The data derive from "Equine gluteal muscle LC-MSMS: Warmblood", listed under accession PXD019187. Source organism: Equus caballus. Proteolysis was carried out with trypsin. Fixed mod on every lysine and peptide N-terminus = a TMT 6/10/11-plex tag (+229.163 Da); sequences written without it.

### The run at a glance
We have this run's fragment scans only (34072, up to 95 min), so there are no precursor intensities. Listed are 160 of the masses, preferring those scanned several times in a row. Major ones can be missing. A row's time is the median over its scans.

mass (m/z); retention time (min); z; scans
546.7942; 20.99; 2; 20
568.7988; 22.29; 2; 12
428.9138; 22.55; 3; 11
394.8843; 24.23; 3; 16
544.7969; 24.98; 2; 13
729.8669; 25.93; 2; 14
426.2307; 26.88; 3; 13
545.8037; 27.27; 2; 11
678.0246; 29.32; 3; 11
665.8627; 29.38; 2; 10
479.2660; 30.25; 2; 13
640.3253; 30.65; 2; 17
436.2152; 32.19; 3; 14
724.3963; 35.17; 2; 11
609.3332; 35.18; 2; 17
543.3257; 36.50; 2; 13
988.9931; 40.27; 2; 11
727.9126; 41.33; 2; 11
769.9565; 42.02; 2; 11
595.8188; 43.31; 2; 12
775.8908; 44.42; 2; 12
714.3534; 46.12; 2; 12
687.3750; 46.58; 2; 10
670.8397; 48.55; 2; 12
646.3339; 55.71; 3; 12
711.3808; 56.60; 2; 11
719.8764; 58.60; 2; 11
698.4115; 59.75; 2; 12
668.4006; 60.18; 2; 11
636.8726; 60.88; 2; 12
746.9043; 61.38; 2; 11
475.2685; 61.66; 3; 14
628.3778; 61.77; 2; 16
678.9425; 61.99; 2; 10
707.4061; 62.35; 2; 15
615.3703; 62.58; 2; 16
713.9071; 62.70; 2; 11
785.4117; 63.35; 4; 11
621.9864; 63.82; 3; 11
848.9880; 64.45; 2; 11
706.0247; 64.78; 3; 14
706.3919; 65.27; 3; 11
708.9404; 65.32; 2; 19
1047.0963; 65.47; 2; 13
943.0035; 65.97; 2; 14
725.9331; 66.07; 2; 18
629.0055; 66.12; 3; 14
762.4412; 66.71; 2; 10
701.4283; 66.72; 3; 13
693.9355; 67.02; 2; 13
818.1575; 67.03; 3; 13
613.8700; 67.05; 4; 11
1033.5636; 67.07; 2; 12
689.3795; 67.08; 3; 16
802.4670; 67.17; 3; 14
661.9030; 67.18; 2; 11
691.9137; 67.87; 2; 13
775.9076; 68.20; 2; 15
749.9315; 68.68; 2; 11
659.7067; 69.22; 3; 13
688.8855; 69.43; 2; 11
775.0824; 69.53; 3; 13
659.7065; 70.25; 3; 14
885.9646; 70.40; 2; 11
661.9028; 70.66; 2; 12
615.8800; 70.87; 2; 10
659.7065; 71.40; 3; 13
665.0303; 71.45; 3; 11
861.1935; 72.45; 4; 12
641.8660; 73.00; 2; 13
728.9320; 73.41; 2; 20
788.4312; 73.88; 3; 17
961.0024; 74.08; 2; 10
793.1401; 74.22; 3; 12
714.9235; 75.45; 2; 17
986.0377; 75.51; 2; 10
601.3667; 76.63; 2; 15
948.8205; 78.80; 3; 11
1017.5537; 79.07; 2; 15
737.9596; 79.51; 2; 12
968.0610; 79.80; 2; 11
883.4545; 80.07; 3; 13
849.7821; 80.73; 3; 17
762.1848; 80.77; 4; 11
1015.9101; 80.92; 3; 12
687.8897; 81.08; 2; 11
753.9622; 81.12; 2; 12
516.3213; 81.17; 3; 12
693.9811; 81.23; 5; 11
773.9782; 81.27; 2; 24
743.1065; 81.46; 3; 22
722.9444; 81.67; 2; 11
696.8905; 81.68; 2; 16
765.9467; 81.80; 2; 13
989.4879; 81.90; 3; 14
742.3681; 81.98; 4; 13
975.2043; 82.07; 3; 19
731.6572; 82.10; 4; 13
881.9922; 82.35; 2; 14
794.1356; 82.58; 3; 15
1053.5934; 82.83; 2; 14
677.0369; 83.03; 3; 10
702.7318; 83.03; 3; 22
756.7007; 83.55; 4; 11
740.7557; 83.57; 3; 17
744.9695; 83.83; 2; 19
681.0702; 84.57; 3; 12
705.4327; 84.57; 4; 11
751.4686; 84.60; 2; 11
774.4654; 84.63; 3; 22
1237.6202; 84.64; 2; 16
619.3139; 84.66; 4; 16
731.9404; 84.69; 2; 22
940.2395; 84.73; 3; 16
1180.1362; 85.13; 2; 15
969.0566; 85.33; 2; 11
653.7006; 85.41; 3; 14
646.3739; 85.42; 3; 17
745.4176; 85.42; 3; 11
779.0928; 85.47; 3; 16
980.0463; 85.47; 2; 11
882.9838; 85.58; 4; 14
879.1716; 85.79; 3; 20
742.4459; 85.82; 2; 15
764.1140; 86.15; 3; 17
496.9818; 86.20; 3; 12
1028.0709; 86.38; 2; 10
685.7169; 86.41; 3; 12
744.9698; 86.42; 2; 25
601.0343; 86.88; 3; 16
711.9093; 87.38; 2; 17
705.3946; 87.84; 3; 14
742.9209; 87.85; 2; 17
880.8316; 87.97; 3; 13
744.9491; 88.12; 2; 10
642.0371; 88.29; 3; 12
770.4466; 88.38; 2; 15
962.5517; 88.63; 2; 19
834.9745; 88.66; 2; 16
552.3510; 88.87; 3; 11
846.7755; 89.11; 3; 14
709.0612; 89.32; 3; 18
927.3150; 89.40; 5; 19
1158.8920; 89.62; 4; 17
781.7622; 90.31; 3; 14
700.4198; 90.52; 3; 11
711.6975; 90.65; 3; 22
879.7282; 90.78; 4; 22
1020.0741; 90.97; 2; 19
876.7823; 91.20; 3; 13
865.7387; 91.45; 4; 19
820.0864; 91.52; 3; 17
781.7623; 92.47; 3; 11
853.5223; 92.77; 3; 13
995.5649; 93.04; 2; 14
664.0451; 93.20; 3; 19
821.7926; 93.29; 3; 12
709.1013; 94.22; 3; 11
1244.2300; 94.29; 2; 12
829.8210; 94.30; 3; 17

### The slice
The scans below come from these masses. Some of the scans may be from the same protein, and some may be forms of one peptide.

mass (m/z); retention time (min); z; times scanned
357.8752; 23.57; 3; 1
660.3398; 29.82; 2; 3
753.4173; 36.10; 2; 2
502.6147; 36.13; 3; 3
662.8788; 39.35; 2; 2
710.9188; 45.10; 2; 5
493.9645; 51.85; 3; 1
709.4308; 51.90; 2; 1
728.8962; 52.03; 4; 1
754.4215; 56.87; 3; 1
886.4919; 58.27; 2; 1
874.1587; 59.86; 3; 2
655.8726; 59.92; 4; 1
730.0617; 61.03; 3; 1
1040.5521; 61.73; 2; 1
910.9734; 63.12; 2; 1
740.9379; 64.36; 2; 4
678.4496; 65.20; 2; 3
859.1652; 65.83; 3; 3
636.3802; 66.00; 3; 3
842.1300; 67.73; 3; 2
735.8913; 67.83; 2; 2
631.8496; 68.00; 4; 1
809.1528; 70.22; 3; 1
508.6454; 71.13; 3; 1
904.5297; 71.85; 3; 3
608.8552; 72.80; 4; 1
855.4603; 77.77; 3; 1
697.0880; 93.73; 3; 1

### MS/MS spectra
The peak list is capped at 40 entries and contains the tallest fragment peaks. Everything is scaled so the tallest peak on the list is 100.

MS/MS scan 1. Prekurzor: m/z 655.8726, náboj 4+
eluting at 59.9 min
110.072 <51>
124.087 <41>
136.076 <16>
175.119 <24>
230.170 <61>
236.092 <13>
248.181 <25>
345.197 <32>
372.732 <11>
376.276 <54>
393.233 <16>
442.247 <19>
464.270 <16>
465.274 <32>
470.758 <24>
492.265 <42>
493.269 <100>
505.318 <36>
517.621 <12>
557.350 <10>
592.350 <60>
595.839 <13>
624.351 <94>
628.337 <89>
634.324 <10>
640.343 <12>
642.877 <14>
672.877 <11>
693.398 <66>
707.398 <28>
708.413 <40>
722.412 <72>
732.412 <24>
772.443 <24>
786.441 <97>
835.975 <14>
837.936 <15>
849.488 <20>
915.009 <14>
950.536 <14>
Sequences that fit: {"VLDRPGPPEGPVQVTGVTSEK": "confident"}
Source protein: Titin (TTN, A0A9L0SSX3)
Assignments: 786.441 b13++; 624.351 b10++; 722.412 b12++; 693.398 y4+; 230.170 intact tag; 592.350 y3+; 376.276 y1+; 505.318 y2+; 707.398 y12-NH3++; 849.488 y6+; 835.975 b14++; 950.536 y7+; 915.009 b16++; 595.839 b9++; 672.877 b11++; 557.350 b3+

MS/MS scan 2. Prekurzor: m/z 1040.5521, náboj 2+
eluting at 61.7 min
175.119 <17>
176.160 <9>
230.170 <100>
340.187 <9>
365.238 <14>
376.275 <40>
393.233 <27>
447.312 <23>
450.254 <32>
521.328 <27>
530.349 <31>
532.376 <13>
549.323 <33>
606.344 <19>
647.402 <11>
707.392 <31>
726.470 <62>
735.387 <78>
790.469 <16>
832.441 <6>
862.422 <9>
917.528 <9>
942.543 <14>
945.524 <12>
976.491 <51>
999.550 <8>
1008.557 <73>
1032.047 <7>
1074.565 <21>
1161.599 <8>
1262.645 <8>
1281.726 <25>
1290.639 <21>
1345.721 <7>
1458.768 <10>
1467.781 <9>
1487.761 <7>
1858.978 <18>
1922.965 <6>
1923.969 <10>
Sequences that fit: {"YGVGEPLESEPVM[Oxidation]AK": "confident"}
Source protein: Titin (TTN, A0A9L0SSX3)
Assignments: 230.170 intact tag; 735.387 b5+; 1008.557 parent-CH4SO++; 726.470 y5-CH4SO+; 376.275 y1+; 549.323 b3+; 450.254 b2+; 530.349 y3-CH4SO+; 707.392 a5+; 521.328 a3+; 393.233 b1+; 1281.726 y10-CH4SO+; 447.312 y2+; 1290.639 b10+; 1074.565 b8+; 606.344 b4+; 790.469 y5+; 942.543 y7-CH4SO+; 365.238 a1+; 945.524 b7+; 340.187 internal-EPL; 917.528 a7+; 1467.781 y12-CH4SO+; 1161.599 b9+; 1262.645 a10+; 1345.721 y10+; 1032.047 parent-NH3++; 832.441 b6+

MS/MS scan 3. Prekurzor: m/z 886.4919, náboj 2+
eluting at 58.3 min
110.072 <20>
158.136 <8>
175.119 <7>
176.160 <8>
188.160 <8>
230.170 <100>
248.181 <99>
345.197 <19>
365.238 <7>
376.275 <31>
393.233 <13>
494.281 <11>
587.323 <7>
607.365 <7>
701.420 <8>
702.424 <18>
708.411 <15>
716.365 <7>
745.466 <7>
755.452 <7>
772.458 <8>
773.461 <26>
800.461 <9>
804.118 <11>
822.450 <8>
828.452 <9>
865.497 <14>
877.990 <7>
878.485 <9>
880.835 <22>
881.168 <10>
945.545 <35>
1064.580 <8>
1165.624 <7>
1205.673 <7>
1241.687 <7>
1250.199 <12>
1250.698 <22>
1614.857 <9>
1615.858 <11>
Sequences that fit: {"YTLTLENSSGTK": "confident"}
Source protein: Titin (TTN, A0A9L0SSX3)
Assignments: 230.170 intact tag; 376.275 y1+; 708.411 b4+; 393.233 b1+; 494.281 b2+; 822.450 y6+; 1064.580 b7+; 1165.624 y9+; 365.238 a1+; 607.365 b3+

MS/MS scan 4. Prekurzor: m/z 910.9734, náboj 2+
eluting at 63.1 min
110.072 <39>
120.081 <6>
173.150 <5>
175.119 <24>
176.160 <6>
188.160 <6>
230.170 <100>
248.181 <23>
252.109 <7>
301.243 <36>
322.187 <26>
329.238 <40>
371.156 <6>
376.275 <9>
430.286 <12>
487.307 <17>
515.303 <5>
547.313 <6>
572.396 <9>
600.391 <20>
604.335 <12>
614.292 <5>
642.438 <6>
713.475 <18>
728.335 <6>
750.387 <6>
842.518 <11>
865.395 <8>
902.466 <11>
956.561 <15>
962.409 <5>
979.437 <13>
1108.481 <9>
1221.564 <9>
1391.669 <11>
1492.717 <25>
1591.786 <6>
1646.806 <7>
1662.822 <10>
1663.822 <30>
Sequences that fit: {"VTGLLENHNYEFR": "confident"}
Source protein: Titin (TTN, A0A9L0SSX3)
Assignments: 230.170 intact tag; 329.238 b1+; 110.072 immonium H; 301.243 a1+; 322.187 y2+; 1492.717 y12+; 175.119 y1+; 600.391 b4+; 713.475 b5+; 487.307 b3+; 956.561 b7+; 979.437 y7+; 430.286 b2+; 604.335 b9++; 1391.669 y11+; 842.518 b6+; 902.466 parent-NH3++; 572.396 a4+; 1221.564 y9+; 1108.481 y8+; 865.395 y6+; 252.109 internal-NH; 120.081 immonium F; 547.313 b8++; 750.387 b11++; 728.335 y5+; 614.292 y4+; 962.409 y7-NH3+

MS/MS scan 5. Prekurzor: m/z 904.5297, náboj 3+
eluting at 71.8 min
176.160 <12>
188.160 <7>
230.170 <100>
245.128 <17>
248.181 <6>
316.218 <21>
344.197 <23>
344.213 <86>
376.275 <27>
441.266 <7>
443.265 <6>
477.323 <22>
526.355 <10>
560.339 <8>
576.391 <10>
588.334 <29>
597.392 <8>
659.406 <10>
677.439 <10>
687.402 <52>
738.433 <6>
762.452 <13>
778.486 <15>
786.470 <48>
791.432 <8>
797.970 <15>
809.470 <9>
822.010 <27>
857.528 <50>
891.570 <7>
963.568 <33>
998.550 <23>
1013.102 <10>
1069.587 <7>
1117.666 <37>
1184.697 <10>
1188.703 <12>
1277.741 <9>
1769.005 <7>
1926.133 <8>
Sequences that fit: {"NPFVVPDAPKAPEITTVTK": "confident"}
Source protein: Titin (TTN, A0A9L0SSX3)
Assignments: 230.170 intact tag; 344.213 b1+; 687.402 b4+; 857.528 y12++; 786.470 b5+; 1117.666 y8+; 963.568 y14++; 588.334 b3+; 822.010 y11++; 376.275 y1+; 344.197 internal-PFV; 998.550 b7+; 477.323 y2+; 316.218 a1+; 245.128 internal-PF; 778.486 y5+; 797.970 b11++; 762.452 b10++; 1188.703 y9+; 526.355 internal-APK; 677.439 y4+; 659.406 a4+; 1184.697 y18++; 1013.102 y15++; 576.391 y3+; 809.470 internal-PDAPKA; 597.392 internal-APKA; 1926.133 y14+; 560.339 a3+; 891.570 y6+; 441.266 b2+; 1069.587 b8+; 443.265 internal-PFVV; 738.433 internal-PDAPK

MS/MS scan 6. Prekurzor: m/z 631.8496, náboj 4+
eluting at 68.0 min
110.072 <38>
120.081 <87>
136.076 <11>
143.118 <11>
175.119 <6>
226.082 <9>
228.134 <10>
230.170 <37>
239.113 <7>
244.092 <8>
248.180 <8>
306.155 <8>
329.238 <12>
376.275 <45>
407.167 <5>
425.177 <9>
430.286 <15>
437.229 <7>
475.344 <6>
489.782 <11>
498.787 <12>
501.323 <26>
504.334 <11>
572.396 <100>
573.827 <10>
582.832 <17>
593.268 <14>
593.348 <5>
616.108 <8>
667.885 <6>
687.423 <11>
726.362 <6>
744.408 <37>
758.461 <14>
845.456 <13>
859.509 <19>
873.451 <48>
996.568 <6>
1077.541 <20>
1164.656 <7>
Sequences that fit: {"VTAENEFGIGLPAHTADPVK": "confident"}
Source protein: Titin (TTN, A0A9L0SSX3)
Assignments: 572.396 y3+; 120.081 immonium F; 873.451 b6+; 376.275 y1+; 110.072 immonium H; 744.408 b5+; 230.170 intact tag; 501.323 b3+; 1077.541 b8+; 859.509 y6+; 582.832 y9++; 430.286 b2+; 758.461 y5+; 593.268 internal-PAHTAD; 845.456 a6+; 498.787 y7++; 329.238 b1+; 687.423 y4+; 489.782 y7-H2O++; 573.827 y9-H2O++; 228.134 internal-GIG; 226.082 internal-EN-H2O; 425.177 internal-HTAD; 244.092 internal-EN; 306.155 internal-PAH; 239.113 internal-HT; 1164.656 y9+; 667.885 y11++; 475.344 y2+; 996.568 y7+

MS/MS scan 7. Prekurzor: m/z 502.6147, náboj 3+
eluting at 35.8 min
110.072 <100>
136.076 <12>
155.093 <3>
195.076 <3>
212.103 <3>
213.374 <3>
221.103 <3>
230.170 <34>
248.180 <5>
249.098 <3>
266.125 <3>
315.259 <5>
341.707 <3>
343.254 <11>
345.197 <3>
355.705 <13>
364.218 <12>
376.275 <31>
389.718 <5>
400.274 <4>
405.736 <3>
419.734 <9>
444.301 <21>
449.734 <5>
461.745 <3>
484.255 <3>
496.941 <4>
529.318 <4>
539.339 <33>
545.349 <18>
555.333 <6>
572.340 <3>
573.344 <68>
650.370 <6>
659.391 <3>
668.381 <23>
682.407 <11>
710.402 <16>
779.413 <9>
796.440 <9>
Sequences that fit: {"LTEHQEYK": "confident"}
Source protein: Titin (TTN, A0A9L0SSX3)
Assignments: 110.072 immonium H; 573.344 b3+; 230.170 intact tag; 539.339 y2+; 376.275 y1+; 668.381 y3+; 444.301 b2+; 545.349 a3+; 710.402 b4+; 355.705 b4++; 136.076 immonium Y; 343.254 b1+; 682.407 a4+; 779.413 y4-NH3+; 419.734 b5++; 796.440 y4+; 555.333 b3-H2O+; 650.370 y3-H2O+; 389.718 y4-H2O++; 315.259 a1+; 496.941 parent-NH3+++; 484.255 b6++; 266.125 internal-HQ

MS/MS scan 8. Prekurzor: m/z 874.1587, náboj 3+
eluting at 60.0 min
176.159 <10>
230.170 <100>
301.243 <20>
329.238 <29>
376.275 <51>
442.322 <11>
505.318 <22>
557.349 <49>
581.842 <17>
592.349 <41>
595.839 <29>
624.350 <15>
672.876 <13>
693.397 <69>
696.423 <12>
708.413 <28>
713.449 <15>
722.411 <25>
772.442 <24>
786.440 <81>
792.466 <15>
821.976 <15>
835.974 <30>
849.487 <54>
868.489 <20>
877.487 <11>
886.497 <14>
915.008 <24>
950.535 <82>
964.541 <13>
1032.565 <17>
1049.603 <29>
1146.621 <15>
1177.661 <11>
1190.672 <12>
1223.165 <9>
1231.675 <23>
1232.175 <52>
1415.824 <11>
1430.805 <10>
The same neutral mass as scan 1, in a different charge state and at about the same time. Recurring here: that scan's b14++, b16++, y1+, y2+, y3+, y4+, y6+ and y7+.
Sequences that fit: {"VLDRPGPPEGPVQVTGVTSEK": "confident"}
Source protein: Titin (TTN, A0A9L0SSX3)
Assignments: 230.170 intact tag; 950.535 y7+; 786.440 b13++; 693.397 y4+; 849.487 y6+; 376.275 y1+; 557.349 b3+; 592.349 y3+; 835.974 b14++; 1049.603 y8+; 329.238 b1+; 595.839 b9++; 722.411 b12++; 915.008 b16++; 505.318 y2+; 868.489 parent-NH3+++; 301.243 a1+; 1032.565 y18++; 713.449 b4+; 624.350 b10++; 792.466 y5+; 1146.621 y20++; 886.497 b15++; 672.876 b11++; 964.541 b17++; 1190.672 b9+; 696.423 b4-NH3+; 1177.661 y9+; 877.487 y15++; 442.322 b2+; 1430.805 y12+

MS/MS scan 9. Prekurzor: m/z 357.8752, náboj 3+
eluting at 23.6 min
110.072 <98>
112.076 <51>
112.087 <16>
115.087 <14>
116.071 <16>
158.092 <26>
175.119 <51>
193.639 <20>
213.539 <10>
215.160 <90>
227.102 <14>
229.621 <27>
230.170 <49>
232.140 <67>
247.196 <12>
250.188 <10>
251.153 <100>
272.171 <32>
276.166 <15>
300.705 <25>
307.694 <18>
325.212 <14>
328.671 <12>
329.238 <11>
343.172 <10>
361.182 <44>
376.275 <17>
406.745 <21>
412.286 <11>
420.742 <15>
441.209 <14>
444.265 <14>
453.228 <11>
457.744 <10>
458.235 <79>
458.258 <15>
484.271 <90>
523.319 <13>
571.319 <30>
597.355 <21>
Sequences that fit: {"RDLPEGR": "confident"}
Source protein: Titin (TTN, A0A9L0SSX3)
Assignments: 251.153 b2++; 484.271 b2-NH3+; 458.235 y4+; 232.140 y2+; 175.119 y1+; 230.170 intact tag; 361.182 y3+; 571.319 y5+; 229.621 y4++; 158.092 y1-NH3+; 597.355 b3-NH3+; 193.639 b1++; 307.694 b3++; 112.087 immonium R-NH3; 420.742 b5++; 227.102 internal-PE; 441.209 y4-NH3+; 343.172 y3-H2O+

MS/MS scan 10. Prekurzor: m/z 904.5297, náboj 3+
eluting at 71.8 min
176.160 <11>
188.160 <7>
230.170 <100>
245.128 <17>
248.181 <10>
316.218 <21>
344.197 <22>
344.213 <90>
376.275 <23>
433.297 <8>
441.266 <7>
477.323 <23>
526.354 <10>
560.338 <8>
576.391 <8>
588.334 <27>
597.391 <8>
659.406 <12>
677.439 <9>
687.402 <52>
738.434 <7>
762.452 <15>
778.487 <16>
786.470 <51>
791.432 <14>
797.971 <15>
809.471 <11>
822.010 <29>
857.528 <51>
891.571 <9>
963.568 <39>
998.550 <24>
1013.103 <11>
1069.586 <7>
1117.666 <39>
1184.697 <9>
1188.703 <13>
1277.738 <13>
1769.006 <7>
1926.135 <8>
Same precursor as scan 5 and at about the same time. The peaks in common include that scan's y8+, y9+, y11++, y12++, y14+, y14++, y15++ and y18++.
Sequences that fit: {"NPFVVPDAPKAPEITTVTK": "confident"}
Source protein: Titin (TTN, A0A9L0SSX3)
Assignments: 230.170 intact tag; 344.213 b1+; 687.402 b4+; 786.470 b5+; 857.528 y12++; 1117.666 y8+; 963.568 y14++; 822.010 y11++; 588.334 b3+; 998.550 b7+; 477.323 y2+; 376.275 y1+; 344.197 internal-PFV; 316.218 a1+; 245.128 internal-PF; 778.487 y5+; 762.452 b10++; 797.971 b11++; 1188.703 y9+; 659.406 a4+; 1013.103 y15++; 809.471 internal-PDAPKA; 526.354 internal-APK; 1184.697 y18++; 677.439 y4+; 891.571 y6+; 560.338 a3+; 1926.135 y14+; 576.391 y3+; 597.391 internal-APKA; 738.434 internal-PDAPK; 441.266 b2+; 1069.586 b8+

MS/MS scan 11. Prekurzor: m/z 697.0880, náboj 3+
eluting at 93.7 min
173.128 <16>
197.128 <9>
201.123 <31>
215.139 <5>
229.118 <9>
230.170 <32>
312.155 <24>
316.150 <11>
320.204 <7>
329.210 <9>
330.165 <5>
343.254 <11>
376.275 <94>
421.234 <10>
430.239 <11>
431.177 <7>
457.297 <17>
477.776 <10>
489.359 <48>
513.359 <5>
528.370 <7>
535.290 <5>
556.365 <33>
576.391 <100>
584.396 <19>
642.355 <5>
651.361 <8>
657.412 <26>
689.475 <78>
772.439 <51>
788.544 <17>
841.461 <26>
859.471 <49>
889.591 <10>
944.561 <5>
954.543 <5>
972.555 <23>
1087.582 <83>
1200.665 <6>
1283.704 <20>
Sequences that fit: {"INVTDSLDLTVLSIK": "confident"}
Source protein: Titin (TTN, A0A9L0SSX3)
Assignments: 576.391 y3+; 376.275 y1+; 1087.582 b8+; 689.475 y4+; 772.439 b5+; 859.471 b6+; 489.359 y2+; 556.365 b3+; 230.170 intact tag; 201.123 internal-VT; 657.412 b4+; 841.461 b6-H2O+; 312.155 internal-DLT-H2O; 972.555 b7+; 1283.704 b10-H2O+; 788.544 y5+; 457.297 b2+; 173.128 internal-VT-CO; 316.150 internal-VTD; 343.254 b1+; 889.591 y6+; 229.118 internal-LD; 197.128 internal-LT-H2O; 528.370 a3+; 431.177 internal-DSLD; 1200.665 b9+; 954.543 b7-H2O+; 944.561 a7+; 215.139 internal-LT; 330.165 internal-DLT

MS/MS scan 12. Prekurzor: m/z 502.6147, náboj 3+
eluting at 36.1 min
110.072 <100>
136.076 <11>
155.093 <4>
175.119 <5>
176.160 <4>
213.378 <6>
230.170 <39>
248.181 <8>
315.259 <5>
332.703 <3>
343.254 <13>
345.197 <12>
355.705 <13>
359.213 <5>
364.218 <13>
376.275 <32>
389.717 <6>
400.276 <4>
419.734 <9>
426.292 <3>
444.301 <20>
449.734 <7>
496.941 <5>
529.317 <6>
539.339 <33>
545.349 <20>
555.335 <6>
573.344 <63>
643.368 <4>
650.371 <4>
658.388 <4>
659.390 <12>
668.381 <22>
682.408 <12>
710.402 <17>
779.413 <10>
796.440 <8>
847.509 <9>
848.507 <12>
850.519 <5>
Same precursor as scan 7 and at about the same time. The peaks in common include that scan's b3+, b4+, b4++, b5++, y1+, y2+, y3+ and y4+.
Sequences that fit: {"LTEHQEYK": "confident"}
Source protein: Titin (TTN, A0A9L0SSX3)
Assignments: 110.072 immonium H; 573.344 b3+; 230.170 intact tag; 539.339 y2+; 376.275 y1+; 668.381 y3+; 444.301 b2+; 545.349 a3+; 710.402 b4+; 355.705 b4++; 343.254 b1+; 682.408 a4+; 136.076 immonium Y; 779.413 y4-NH3+; 419.734 b5++; 796.440 y4+; 555.335 b3-H2O+; 389.717 y4-H2O++; 496.941 parent-NH3+++; 315.259 a1+; 650.371 y3-H2O+; 426.292 b2-H2O+

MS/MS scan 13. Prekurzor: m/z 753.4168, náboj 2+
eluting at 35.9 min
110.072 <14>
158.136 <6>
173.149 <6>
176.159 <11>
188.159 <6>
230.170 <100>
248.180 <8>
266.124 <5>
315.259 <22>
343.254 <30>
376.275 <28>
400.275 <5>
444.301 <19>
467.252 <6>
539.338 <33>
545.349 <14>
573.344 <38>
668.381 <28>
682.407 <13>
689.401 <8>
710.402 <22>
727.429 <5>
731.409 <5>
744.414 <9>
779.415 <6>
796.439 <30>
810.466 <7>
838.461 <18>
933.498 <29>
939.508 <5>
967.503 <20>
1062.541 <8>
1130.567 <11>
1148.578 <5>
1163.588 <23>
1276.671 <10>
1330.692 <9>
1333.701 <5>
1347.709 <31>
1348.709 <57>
The same neutral mass as scan 7, in a different charge state and at about the same time. Recurring here: scan 7's b1+, b2+, b3+, b4+, y1+, y2+, y3+ and y4+.
Sequences that fit: {"LTEHQEYK": "confident"}
Source protein: Titin (TTN, A0A9L0SSX3)
Assignments: 230.170 intact tag; 573.344 b3+; 539.338 y2+; 796.439 y4+; 343.254 b1+; 933.498 y5+; 376.275 y1+; 668.381 y3+; 1163.588 y7+; 315.259 a1+; 710.402 b4+; 967.503 b6+; 444.301 b2+; 838.461 b5+; 545.349 a3+; 110.072 immonium H; 682.407 a4+; 1130.567 b7+; 744.414 parent-H2O++; 1062.541 y6+; 810.466 a5+; 467.252 y5++; 779.415 y4-NH3+; 266.124 internal-HQ; 939.508 a6+

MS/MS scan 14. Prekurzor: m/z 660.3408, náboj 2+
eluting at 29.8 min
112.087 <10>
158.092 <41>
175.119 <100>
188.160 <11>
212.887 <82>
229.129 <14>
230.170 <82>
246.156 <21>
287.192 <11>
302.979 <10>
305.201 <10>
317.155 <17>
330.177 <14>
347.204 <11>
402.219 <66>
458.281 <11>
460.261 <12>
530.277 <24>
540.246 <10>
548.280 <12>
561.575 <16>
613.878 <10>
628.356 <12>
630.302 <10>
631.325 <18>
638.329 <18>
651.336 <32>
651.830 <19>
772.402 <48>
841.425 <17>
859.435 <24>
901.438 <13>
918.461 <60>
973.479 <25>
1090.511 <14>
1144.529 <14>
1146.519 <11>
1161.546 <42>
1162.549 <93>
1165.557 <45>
Sequences that fit: {"GDQELSNTAR": "confident"}
Source protein: Titin (TTN, A0A9L0SSX3)
Assignments: 175.119 y1+; 230.170 intact tag; 402.219 b2+; 918.461 y8+; 772.402 b5+; 158.092 y1-NH3+; 651.336 parent-H2O++; 973.479 b7+; 859.435 b6+; 530.277 b3+; 246.156 y2+; 651.830 parent-NH3++; 841.425 b6-H2O+; 330.177 y3-NH3+; 229.129 y2-NH3+; 901.438 y8-NH3+; 548.280 y5+; 287.192 b1+; 347.204 y3+; 112.087 immonium R-NH3

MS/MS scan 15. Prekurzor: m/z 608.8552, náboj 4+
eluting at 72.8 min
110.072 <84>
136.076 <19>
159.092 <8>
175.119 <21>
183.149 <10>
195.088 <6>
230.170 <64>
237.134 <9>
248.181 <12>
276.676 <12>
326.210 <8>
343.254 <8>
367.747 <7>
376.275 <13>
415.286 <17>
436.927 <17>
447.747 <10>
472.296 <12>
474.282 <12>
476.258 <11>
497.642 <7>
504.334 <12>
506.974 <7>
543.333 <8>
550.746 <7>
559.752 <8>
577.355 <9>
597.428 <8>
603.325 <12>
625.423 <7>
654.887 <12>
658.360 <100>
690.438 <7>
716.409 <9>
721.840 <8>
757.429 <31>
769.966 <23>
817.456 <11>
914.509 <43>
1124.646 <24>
Sequences that fit: {"LEADVHGKPLPTIEWLR": "confident"}
Source protein: Titin (TTN, A0A9L0SSX3)
Assignments: 658.360 b4+; 110.072 immonium H; 230.170 intact tag; 914.509 y7+; 757.429 b5+; 1124.646 y9+; 769.966 y11++; 175.119 y1+; 436.927 b8+++; 415.286 internal-GK; 474.282 y3+; 603.325 y4+; 472.296 b2+; 654.887 b8++; 817.456 y6+; 476.258 b7++; 447.747 b6++; 237.134 internal-VH; 716.409 y5+; 343.254 b1+; 543.333 b3+; 159.092 immonium W; 625.423 internal-GKPL; 506.974 b10+++; 195.088 internal-HG

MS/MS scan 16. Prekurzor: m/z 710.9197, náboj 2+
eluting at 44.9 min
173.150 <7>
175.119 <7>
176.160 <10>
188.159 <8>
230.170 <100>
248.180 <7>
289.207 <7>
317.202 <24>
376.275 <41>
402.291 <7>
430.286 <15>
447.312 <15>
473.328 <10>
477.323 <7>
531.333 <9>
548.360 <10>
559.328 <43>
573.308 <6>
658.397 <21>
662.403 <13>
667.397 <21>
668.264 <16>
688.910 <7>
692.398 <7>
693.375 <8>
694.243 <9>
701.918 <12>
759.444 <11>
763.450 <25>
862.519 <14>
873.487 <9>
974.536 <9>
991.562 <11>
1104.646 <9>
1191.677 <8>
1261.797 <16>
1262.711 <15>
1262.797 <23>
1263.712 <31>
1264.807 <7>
Sequences that fit: {"SLEVTNTAK": "confident"}
Source protein: Titin (TTN, A0A9L0SSX3)
Assignments: 230.170 intact tag; 559.328 b3+; 376.275 y1+; 763.450 y5+; 317.202 b1+; 658.397 b4+; 447.312 y2+; 430.286 b2+; 862.519 y6+; 662.403 y4+; 701.918 parent-H2O++; 991.562 y7+; 759.444 b5+; 548.360 y3+; 974.536 b7+; 531.333 a3+; 1104.646 y8+; 873.487 b6+; 402.291 a2+; 289.207 a1+

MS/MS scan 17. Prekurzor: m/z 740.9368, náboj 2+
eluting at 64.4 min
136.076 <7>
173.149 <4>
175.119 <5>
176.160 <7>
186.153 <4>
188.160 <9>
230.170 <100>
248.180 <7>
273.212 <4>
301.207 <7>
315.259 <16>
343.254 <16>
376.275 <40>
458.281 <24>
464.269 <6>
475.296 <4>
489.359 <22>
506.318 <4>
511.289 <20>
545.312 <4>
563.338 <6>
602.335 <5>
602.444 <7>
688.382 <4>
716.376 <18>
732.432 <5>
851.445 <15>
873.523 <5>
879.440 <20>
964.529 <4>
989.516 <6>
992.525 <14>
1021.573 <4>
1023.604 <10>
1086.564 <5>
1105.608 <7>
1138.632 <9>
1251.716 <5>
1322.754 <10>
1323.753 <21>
Sequences that fit: {"IDSGNYILK": "confident"}
Source protein: Titin (TTN, A0A9L0SSX3)
Assignments: 230.170 intact tag; 376.275 y1+; 458.281 b2+; 489.359 y2+; 879.440 b6+; 716.376 b5+; 343.254 b1+; 315.259 a1+; 851.445 a6+; 992.525 b7+; 1023.604 y7+; 1138.632 y8+; 602.444 y3+; 136.076 immonium Y; 1105.608 b8+; 602.335 b4+; 732.432 parent-NH3++; 688.382 a5+; 545.312 b3+; 964.529 a7+

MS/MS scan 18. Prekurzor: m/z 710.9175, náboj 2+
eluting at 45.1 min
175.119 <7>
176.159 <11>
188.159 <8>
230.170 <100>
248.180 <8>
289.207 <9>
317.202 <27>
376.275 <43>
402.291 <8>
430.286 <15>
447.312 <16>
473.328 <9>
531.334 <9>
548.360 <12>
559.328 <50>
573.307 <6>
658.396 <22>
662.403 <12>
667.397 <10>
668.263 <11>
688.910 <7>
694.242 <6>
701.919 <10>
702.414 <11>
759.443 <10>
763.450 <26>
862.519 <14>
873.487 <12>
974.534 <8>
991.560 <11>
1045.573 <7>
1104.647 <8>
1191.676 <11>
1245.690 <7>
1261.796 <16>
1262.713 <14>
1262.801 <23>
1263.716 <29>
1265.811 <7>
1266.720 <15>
Same precursor as scan 16 and at about the same time. Recurring here: that scan's y1+, y2+, y3+, y4+, y5+, y6+, y7+ and y8+.
Sequences that fit: {"SLEVTNTAK": "confident"}
Source protein: Titin (TTN, A0A9L0SSX3)
Assignments: 230.170 intact tag; 559.328 b3+; 376.275 y1+; 317.202 b1+; 763.450 y5+; 658.396 b4+; 447.312 y2+; 430.286 b2+; 862.519 y6+; 548.360 y3+; 662.403 y4+; 873.487 b6+; 702.414 parent-NH3++; 991.560 y7+; 701.919 parent-H2O++; 759.443 b5+; 531.334 a3+; 289.207 a1+; 402.291 a2+; 1104.647 y8+; 974.534 b7+; 1045.573 b8+

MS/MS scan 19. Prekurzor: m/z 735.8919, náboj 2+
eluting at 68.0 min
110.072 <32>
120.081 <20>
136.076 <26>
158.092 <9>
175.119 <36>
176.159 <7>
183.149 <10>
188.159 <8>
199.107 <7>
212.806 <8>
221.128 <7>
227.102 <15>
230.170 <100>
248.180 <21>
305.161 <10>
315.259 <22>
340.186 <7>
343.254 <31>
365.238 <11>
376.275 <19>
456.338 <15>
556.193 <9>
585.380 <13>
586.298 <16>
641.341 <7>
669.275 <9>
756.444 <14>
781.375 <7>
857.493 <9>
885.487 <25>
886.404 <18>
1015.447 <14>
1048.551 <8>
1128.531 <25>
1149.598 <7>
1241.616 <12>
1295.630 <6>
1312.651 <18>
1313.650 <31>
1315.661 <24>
Sequences that fit: {"LLEGNEYTFR": "confident"}
Source protein: Titin (TTN, A0A9L0SSX3)
Assignments: 230.170 intact tag; 175.119 y1+; 343.254 b1+; 136.076 immonium Y; 1128.531 y9+; 885.487 b6+; 315.259 a1+; 120.081 immonium F; 886.404 y7+; 586.298 y4+; 456.338 b2+; 1015.447 y8+; 756.444 b5+; 585.380 b3+; 305.161 y2-NH3+; 857.493 a6+; 158.092 y1-NH3+; 1048.551 b7+; 1149.598 b8+

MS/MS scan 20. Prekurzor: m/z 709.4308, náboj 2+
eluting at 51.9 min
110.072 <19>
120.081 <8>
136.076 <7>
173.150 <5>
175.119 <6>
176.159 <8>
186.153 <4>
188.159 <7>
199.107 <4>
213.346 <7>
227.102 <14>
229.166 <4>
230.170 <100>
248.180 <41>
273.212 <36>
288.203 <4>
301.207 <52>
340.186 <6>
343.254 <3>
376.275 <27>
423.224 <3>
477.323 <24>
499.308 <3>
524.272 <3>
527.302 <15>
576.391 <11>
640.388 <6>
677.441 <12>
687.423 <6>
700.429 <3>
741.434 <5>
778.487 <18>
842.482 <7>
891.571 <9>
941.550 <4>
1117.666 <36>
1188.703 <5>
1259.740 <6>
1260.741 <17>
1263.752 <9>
Relative to scan 5, the neutral mass is about 1293.72 Da lighter. The peaks in common include that scan's y1+, y2+, y3+, y4+, y5+, y6+ and y8+.
Sequences that fit: {"APEITTVTK": "confident"}
Source protein: Titin (TTN, A0A9L0SSX3)
Assignments: 230.170 intact tag; 301.207 b1+; 273.212 a1+; 1117.666 y8+; 376.275 y1+; 477.323 y2+; 778.487 y5+; 527.302 b3+; 227.102 internal-PE; 677.441 y4+; 576.391 y3+; 891.571 y6+; 842.482 b6+; 340.186 internal-PEI; 640.388 b4+; 741.434 b5+; 199.107 internal-PE-CO; 941.550 b7+; 499.308 a3+; 700.429 parent-H2O++

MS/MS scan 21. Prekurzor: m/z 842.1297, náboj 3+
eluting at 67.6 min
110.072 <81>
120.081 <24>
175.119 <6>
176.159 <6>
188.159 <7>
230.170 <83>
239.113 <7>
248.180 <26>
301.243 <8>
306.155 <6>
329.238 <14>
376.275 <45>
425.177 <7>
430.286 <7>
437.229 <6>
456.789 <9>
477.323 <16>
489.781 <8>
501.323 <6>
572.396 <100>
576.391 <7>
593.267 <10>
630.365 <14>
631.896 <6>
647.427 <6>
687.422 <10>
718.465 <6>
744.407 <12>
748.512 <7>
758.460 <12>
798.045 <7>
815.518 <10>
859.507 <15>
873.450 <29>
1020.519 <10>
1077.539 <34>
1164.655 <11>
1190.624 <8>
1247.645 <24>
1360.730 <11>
Same neutral mass as scan 6, at another charge and at about the same time. The peaks in common include scan 6's b6+, b8+, y1+, y3+, y4+, y5+, y6+ and y9+.
Sequences that fit: {"VTAENEFGIGLPAHTADPVK": "confident"}
Source protein: Titin (TTN, A0A9L0SSX3)
Assignments: 572.396 y3+; 230.170 intact tag; 110.072 immonium H; 376.275 y1+; 1077.539 b8+; 873.450 b6+; 1247.645 b10+; 120.081 immonium F; 859.507 y6+; 630.365 b4+; 329.238 b1+; 758.460 y5+; 744.407 b5+; 1164.655 y9+; 1360.730 b11+; 687.422 y4+; 1020.519 b7+; 593.267 internal-PAHTAD; 1190.624 b9+; 301.243 a1+; 489.781 y7-H2O++; 430.286 b2+; 425.177 internal-HTAD; 239.113 internal-HT; 306.155 internal-PAH; 501.323 b3+

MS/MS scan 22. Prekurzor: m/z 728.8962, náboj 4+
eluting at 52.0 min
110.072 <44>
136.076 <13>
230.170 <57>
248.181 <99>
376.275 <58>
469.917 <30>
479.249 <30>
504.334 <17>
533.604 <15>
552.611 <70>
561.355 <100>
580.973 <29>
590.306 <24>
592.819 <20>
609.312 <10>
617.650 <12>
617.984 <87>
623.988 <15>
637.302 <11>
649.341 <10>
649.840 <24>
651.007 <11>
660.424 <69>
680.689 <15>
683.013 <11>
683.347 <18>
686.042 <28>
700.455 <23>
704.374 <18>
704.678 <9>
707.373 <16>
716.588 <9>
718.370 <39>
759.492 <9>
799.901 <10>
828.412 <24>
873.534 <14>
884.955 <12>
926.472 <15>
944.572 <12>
Sequences that fit: {"ETHKDDGGHYGITVANVVGQK": "confident"}
Source protein: Titin (TTN, A0A9L0SSX3)
Assignments: 561.355 y3+; 552.611 b11+++; 660.424 y4+; 376.275 y1+; 230.170 intact tag; 110.072 immonium H; 718.370 b9++; 479.249 b9+++; 649.840 b8++; 590.306 b12+++; 828.412 b11++; 592.819 b6++; 504.334 y2+; 926.472 b13-H2O++; 533.604 b10+++; 623.988 b13+++; 680.689 b15+++; 873.534 y6+; 136.076 immonium Y; 884.955 b12++; 944.572 y7+; 799.901 b10++; 759.492 y5+

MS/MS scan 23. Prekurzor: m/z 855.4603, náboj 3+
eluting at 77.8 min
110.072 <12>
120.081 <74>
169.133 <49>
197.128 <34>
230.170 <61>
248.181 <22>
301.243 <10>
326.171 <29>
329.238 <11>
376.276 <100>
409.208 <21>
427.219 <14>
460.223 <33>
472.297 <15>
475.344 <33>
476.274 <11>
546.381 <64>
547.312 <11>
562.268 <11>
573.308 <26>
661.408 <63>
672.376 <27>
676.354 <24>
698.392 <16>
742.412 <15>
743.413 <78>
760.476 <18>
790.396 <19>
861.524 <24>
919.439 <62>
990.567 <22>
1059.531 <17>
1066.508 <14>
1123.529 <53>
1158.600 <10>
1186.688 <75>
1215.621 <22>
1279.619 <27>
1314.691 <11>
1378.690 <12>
Sequences that fit: {"VM[Oxidation]AENEFGVGVPVETVDAVK": "confident"}
Source protein: Titin (TTN, A0A9L0SSX3)
Assignments: 376.276 y1+; 1186.688 y9+; 120.081 immonium F; 546.381 y3+; 661.408 y4+; 919.439 b6+; 230.170 intact tag; 1123.529 b8+; 169.133 internal-VP-CO; 197.128 internal-VP; 475.344 y2+; 326.171 internal-PVE; 1279.619 b10+; 676.354 b4+; 861.524 y6+; 990.567 y7+; 1215.621 b10-CH4SO+; 790.396 b5+; 760.476 y5+; 1059.531 b8-CH4SO+; 1066.508 b7+; 427.219 internal-PVET; 1378.690 b11+; 1314.691 b11-CH4SO+; 476.274 b2+; 329.238 b1+; 547.312 b3+; 301.243 a1+; 1158.600 b9-CH4SO+

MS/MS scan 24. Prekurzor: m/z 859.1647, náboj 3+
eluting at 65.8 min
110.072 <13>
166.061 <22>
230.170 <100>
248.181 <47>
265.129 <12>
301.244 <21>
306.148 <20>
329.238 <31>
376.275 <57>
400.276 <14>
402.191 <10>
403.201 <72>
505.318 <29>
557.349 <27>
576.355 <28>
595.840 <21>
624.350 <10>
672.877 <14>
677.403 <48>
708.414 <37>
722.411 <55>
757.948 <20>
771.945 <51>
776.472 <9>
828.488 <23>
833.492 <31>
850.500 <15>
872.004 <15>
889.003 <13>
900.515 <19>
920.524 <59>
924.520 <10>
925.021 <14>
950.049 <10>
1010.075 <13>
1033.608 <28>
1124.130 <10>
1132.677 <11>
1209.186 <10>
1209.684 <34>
Sequences that fit: {"VLDRPGPPEGPVVISGVTAEK": "confident"}
Source protein: Titin (TTN, A0A9L0SSX3)
Assignments: 230.170 intact tag; 920.524 y7+; 376.275 y1+; 722.411 b12++; 771.945 b13++; 677.403 y4+; 833.492 y6+; 329.238 b1+; 505.318 y2+; 576.355 y3+; 1033.608 y8+; 557.349 b3+; 828.488 b14++; 301.244 a1+; 595.840 b9++; 900.515 b16++; 850.500 b6-NH3+; 872.004 b15++; 672.877 b11++; 1010.075 y18++; 1132.677 y9+; 1124.130 y20++; 624.350 b10++; 950.049 b17++; 776.472 y5+

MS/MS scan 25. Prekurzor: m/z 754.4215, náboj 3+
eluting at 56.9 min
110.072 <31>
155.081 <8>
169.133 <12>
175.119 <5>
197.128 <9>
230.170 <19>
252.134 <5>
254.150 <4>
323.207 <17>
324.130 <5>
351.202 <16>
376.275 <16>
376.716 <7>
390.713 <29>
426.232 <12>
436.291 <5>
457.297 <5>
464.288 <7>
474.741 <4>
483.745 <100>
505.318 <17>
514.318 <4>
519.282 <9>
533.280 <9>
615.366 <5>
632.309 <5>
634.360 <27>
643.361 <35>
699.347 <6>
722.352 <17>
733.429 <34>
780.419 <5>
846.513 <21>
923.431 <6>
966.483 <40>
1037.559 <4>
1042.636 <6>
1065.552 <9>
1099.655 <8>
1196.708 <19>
Sequences that fit: {"AGVGEHADVPGPVIVEEK": "confident"}
Source protein: Titin (TTN, A0A9L0SSX3)
Assignments: 483.745 b8++; 966.483 b8+; 643.361 b5+; 733.429 y4+; 110.072 immonium H; 390.713 b6++; 634.360 y3+; 846.513 y5+; 230.170 intact tag; 1196.708 y9+; 505.318 y2+; 351.202 internal-VPGP; 376.275 y1+; 169.133 internal-VP-CO; 426.232 b7++; 533.280 b9++; 1065.552 b9+; 197.128 internal-VP; 155.081 internal-PG; 1099.655 y8+; 464.288 y6-H2O++; 1042.636 y7+; 615.366 a5+; 457.297 b3+; 324.130 internal-GEH; 780.419 b6+; 252.134 internal-PGP; 514.318 b4+; 1037.559 a9+; 474.741 b8-H2O++; 254.150 internal-VPG

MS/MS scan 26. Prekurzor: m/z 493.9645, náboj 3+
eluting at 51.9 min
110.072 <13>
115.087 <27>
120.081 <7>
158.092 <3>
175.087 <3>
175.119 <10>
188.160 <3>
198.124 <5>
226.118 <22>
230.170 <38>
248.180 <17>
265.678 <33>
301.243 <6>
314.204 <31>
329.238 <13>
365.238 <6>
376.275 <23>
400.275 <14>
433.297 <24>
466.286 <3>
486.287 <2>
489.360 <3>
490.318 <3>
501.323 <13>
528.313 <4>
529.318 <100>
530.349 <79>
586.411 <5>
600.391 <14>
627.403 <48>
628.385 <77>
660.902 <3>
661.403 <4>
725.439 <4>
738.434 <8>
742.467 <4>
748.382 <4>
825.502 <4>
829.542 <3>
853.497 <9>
Sequences that fit: {"VAEVPQPPGK": "confident"}
Source protein: Titin (TTN, A0A9L0SSX3)
Assignments: 529.318 b3+; 530.349 y3+; 628.385 b4+; 627.403 y4+; 230.170 intact tag; 265.678 y3++; 314.204 y4++; 433.297 y2+; 376.275 y1+; 226.118 internal-PQ; 600.391 a4+; 400.275 b2+; 329.238 b1+; 501.323 a3+; 853.497 b6+; 738.434 y5-NH3+; 301.243 a1+; 198.124 internal-PQ-CO; 825.502 a6+; 725.439 b5+

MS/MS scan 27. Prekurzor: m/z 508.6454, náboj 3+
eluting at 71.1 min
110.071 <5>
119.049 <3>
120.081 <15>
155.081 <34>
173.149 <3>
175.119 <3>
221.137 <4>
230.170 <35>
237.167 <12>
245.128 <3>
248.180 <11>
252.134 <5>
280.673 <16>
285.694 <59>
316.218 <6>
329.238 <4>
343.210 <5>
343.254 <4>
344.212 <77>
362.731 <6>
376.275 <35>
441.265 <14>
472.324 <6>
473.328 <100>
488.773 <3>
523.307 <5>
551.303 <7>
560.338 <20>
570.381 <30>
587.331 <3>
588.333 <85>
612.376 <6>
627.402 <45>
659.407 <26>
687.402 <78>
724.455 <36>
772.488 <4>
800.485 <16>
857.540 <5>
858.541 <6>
Sequences that fit: {"NPFVLPGPPK": "confident"}
Source protein: Titin (TTN, A0A9L0SSX3)
Assignments: 473.328 y2+; 588.333 b3+; 687.402 b4+; 344.212 b1+; 285.694 y3++; 627.402 y4+; 724.455 y5+; 376.275 y1+; 230.170 intact tag; 155.081 internal-PG; 570.381 y3+; 659.407 a4+; 560.338 a3+; 800.485 b5+; 120.081 immonium F; 441.265 b2+; 237.167 y2++; 362.731 y5++; 316.218 a1+; 252.134 internal-PGP; 772.488 a5+; 245.128 internal-PF

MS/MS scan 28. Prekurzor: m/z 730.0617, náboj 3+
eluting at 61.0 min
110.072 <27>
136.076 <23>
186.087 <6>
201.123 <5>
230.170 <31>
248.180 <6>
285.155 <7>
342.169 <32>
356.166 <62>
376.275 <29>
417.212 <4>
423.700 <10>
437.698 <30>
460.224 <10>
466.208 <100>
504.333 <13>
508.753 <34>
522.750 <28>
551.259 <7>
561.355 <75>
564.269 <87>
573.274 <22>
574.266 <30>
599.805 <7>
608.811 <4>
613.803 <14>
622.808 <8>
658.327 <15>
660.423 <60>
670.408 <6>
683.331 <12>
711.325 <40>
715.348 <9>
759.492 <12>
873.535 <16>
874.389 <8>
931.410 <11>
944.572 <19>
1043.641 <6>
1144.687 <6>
Compared with scan 22, this peptide measures about 724.39 Da lighter. Recurring here: that scan's y1+, y2+, y3+, y4+, y5+, y6+ and y7+. Shifted by that mass, divided by the ion's charge: that scan's b9++ to 356.166 (b5++ here), b10++ to 437.698 (b6++ here), b11++ to 466.208 (b7++ here), b12++ to 522.750 (b8++ here).
Sequences that fit: {"DDGGHYGITVANVVGQK": "confident"}
Source protein: Titin (TTN, A0A9L0SSX3)
Assignments: 466.208 b7++; 564.269 b9-H2O++; 561.355 y3+; 356.166 b5++; 660.423 y4+; 711.325 b5+; 230.170 intact tag; 437.698 b6++; 574.266 b4+; 376.275 y1+; 522.750 b8++; 110.072 immonium H; 136.076 immonium Y; 573.274 b9++; 944.572 y7+; 873.535 y6+; 658.327 b11++; 613.803 b10-H2O++; 504.333 y2+; 759.492 y5+; 683.331 a5+; 931.410 b7+; 460.224 b2+; 715.348 b12++; 874.389 b6+; 622.808 b10++; 285.155 internal-VAN; 1144.687 y9+; 186.087 internal-AN; 1043.641 y8+; 201.123 internal-TV

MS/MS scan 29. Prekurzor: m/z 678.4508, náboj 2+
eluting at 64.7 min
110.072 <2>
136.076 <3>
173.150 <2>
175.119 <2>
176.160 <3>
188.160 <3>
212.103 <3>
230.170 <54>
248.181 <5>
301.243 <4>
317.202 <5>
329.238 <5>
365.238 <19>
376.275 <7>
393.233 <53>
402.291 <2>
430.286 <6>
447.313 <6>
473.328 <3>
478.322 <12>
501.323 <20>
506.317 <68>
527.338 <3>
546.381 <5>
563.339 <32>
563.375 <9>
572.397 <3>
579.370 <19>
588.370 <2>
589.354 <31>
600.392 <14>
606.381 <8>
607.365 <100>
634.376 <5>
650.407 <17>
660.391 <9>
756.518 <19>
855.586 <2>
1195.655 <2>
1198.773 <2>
Sequences that fit: {"SLAVPIVAK": "confident"}
Source protein: Titin (TTN, A0A9L0SSX3)
Assignments: 230.170 intact tag; 501.323 b3+; 756.518 y5+; 600.392 b4+; 376.275 y1+; 430.286 b2+; 447.313 y2+; 546.381 y3+; 317.202 b1+; 572.397 a4+; 473.328 a3+; 402.291 a2+; 855.586 y6+

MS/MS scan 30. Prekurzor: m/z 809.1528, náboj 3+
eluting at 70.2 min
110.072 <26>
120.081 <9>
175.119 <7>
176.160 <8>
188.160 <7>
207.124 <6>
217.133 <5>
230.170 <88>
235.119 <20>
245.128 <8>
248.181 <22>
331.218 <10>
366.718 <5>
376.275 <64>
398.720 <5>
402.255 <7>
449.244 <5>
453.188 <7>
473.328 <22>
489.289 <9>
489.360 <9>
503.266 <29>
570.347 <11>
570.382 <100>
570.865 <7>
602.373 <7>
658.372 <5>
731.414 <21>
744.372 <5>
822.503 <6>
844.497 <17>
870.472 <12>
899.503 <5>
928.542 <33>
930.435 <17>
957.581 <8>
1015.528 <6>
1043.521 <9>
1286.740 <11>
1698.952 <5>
Sequences that fit: {"TASIEIITLDKPDPPK": "confident"}
Source protein: Titin (TTN, A0A9L0SSX3)
Assignments: 570.382 y3+; 230.170 intact tag; 376.275 y1+; 928.542 b13++; 473.328 y2+; 731.414 b5+; 844.497 b6+; 1286.740 b10+; 570.347 internal-DKP; 331.218 b1+; 489.289 b3+; 957.581 b7+; 402.255 b2+; 602.373 b4+; 822.503 b11++

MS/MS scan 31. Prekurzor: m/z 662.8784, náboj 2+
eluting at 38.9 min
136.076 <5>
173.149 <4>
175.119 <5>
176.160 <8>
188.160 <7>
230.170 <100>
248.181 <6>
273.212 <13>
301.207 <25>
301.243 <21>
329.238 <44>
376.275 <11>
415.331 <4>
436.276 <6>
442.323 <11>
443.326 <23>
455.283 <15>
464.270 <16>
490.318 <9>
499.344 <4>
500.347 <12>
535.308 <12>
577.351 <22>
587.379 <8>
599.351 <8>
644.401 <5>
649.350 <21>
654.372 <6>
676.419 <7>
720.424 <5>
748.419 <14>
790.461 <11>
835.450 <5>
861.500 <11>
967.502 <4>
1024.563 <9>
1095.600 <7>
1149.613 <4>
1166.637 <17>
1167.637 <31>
Sequences that fit: {"AYANVSNK": "confident"}
Source protein: Titin (TTN, A0A9L0SSX3)
Assignments: 230.170 intact tag; 301.207 b1+; 577.351 y3+; 649.350 b4+; 464.270 b2+; 748.419 b5+; 273.212 a1+; 535.308 b3+; 376.275 y1+; 790.461 y5+; 861.500 y6+; 1024.563 y7+; 490.318 y2+; 676.419 y4+; 654.372 parent-NH3++; 436.276 a2+; 136.076 immonium Y; 835.450 b6+; 720.424 a5+

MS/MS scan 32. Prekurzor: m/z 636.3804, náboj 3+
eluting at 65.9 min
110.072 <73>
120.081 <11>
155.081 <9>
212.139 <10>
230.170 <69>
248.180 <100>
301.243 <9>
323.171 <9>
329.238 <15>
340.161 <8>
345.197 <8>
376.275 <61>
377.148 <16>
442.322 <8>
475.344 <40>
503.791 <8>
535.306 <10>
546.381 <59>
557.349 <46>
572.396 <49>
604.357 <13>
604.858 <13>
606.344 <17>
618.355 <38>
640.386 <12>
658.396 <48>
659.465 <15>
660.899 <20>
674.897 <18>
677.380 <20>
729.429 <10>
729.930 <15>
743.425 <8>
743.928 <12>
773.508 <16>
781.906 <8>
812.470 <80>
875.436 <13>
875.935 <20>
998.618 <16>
Sequences that fit: {"VLDTPGPPQNLAVK": "confident"}
Source protein: Titin (TTN, A0A9L0SSX3)
Assignments: 812.470 b6+; 230.170 intact tag; 376.275 y1+; 546.381 y3+; 658.396 b4+; 557.349 b3+; 475.344 y2+; 773.508 y5+; 998.618 y7+; 659.465 y4+; 329.238 b1+; 640.386 b4-H2O+; 155.081 internal-PG; 323.171 internal-PPQ; 301.243 a1+; 442.322 b2+; 340.161 internal-PQN

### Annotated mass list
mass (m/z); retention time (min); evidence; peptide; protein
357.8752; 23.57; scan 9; RDLPEGR; TTN
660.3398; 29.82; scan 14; GDQELSNTAR; TTN
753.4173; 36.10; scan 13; LTEHQEYK; TTN
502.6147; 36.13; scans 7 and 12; LTEHQEYK; TTN
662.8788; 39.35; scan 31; AYANVSNK; TTN
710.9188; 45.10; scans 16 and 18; SLEVTNTAK; TTN
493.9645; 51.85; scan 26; VAEVPQPPGK; TTN
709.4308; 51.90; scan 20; APEITTVTK; TTN
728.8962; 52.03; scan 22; ETHKDDGGHYGITVANVVGQK; TTN
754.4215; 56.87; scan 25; AGVGEHADVPGPVIVEEK; TTN
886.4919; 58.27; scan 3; YTLTLENSSGTK; TTN
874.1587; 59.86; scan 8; VLDRPGPPEGPVQVTGVTSEK; TTN
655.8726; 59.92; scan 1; VLDRPGPPEGPVQVTGVTSEK; TTN
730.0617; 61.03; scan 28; DDGGHYGITVANVVGQK; TTN
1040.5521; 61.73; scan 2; YGVGEPLESEPVM[Oxidation]AK; TTN
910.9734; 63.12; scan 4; VTGLLENHNYEFR; TTN
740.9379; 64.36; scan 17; IDSGNYILK; TTN
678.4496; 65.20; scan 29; SLAVPIVAK; TTN
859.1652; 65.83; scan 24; VLDRPGPPEGPVVISGVTAEK; TTN
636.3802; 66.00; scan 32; VLDTPGPPQNLAVK; TTN
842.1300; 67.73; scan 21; VTAENEFGIGLPAHTADPVK; TTN
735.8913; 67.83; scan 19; LLEGNEYTFR; TTN
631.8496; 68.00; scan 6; VTAENEFGIGLPAHTADPVK; TTN
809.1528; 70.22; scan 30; TASIEIITLDKPDPPK; TTN
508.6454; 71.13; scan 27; NPFVLPGPPK; TTN
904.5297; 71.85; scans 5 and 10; NPFVVPDAPKAPEITTVTK; TTN
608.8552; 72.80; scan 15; LEADVHGKPLPTIEWLR; TTN
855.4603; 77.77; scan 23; VM[Oxidation]AENEFGVGVPVETVDAVK; TTN
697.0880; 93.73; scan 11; INVTDSLDLTVLSIK; TTN

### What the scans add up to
- Scans 1, 2, 3, 4, 5, 6, 7, 8, 9, 10, 11, 12, 13, 14, 15, 16, 17, 18, 19, 20, 21, 22, 23, 24, 25, 26, 27, 28, 29, 30, 31 and 32: 26 peptides of Titin (TTN, A0A9L0SSX3). These scans cover residues 22512-22521, 22541-22549, 22565-22585, 22633-22642, 22649-22682, 22730-22742, 22851-22868, 22943-22954, 23039-23068, 23148-23156, 23208-23259, 23492-23498, 23577-23593, 23647-23667, 23746-23764, 23917-23924, 24044-24057, 24093-24100 and 24121-24140 of its 33401 residues.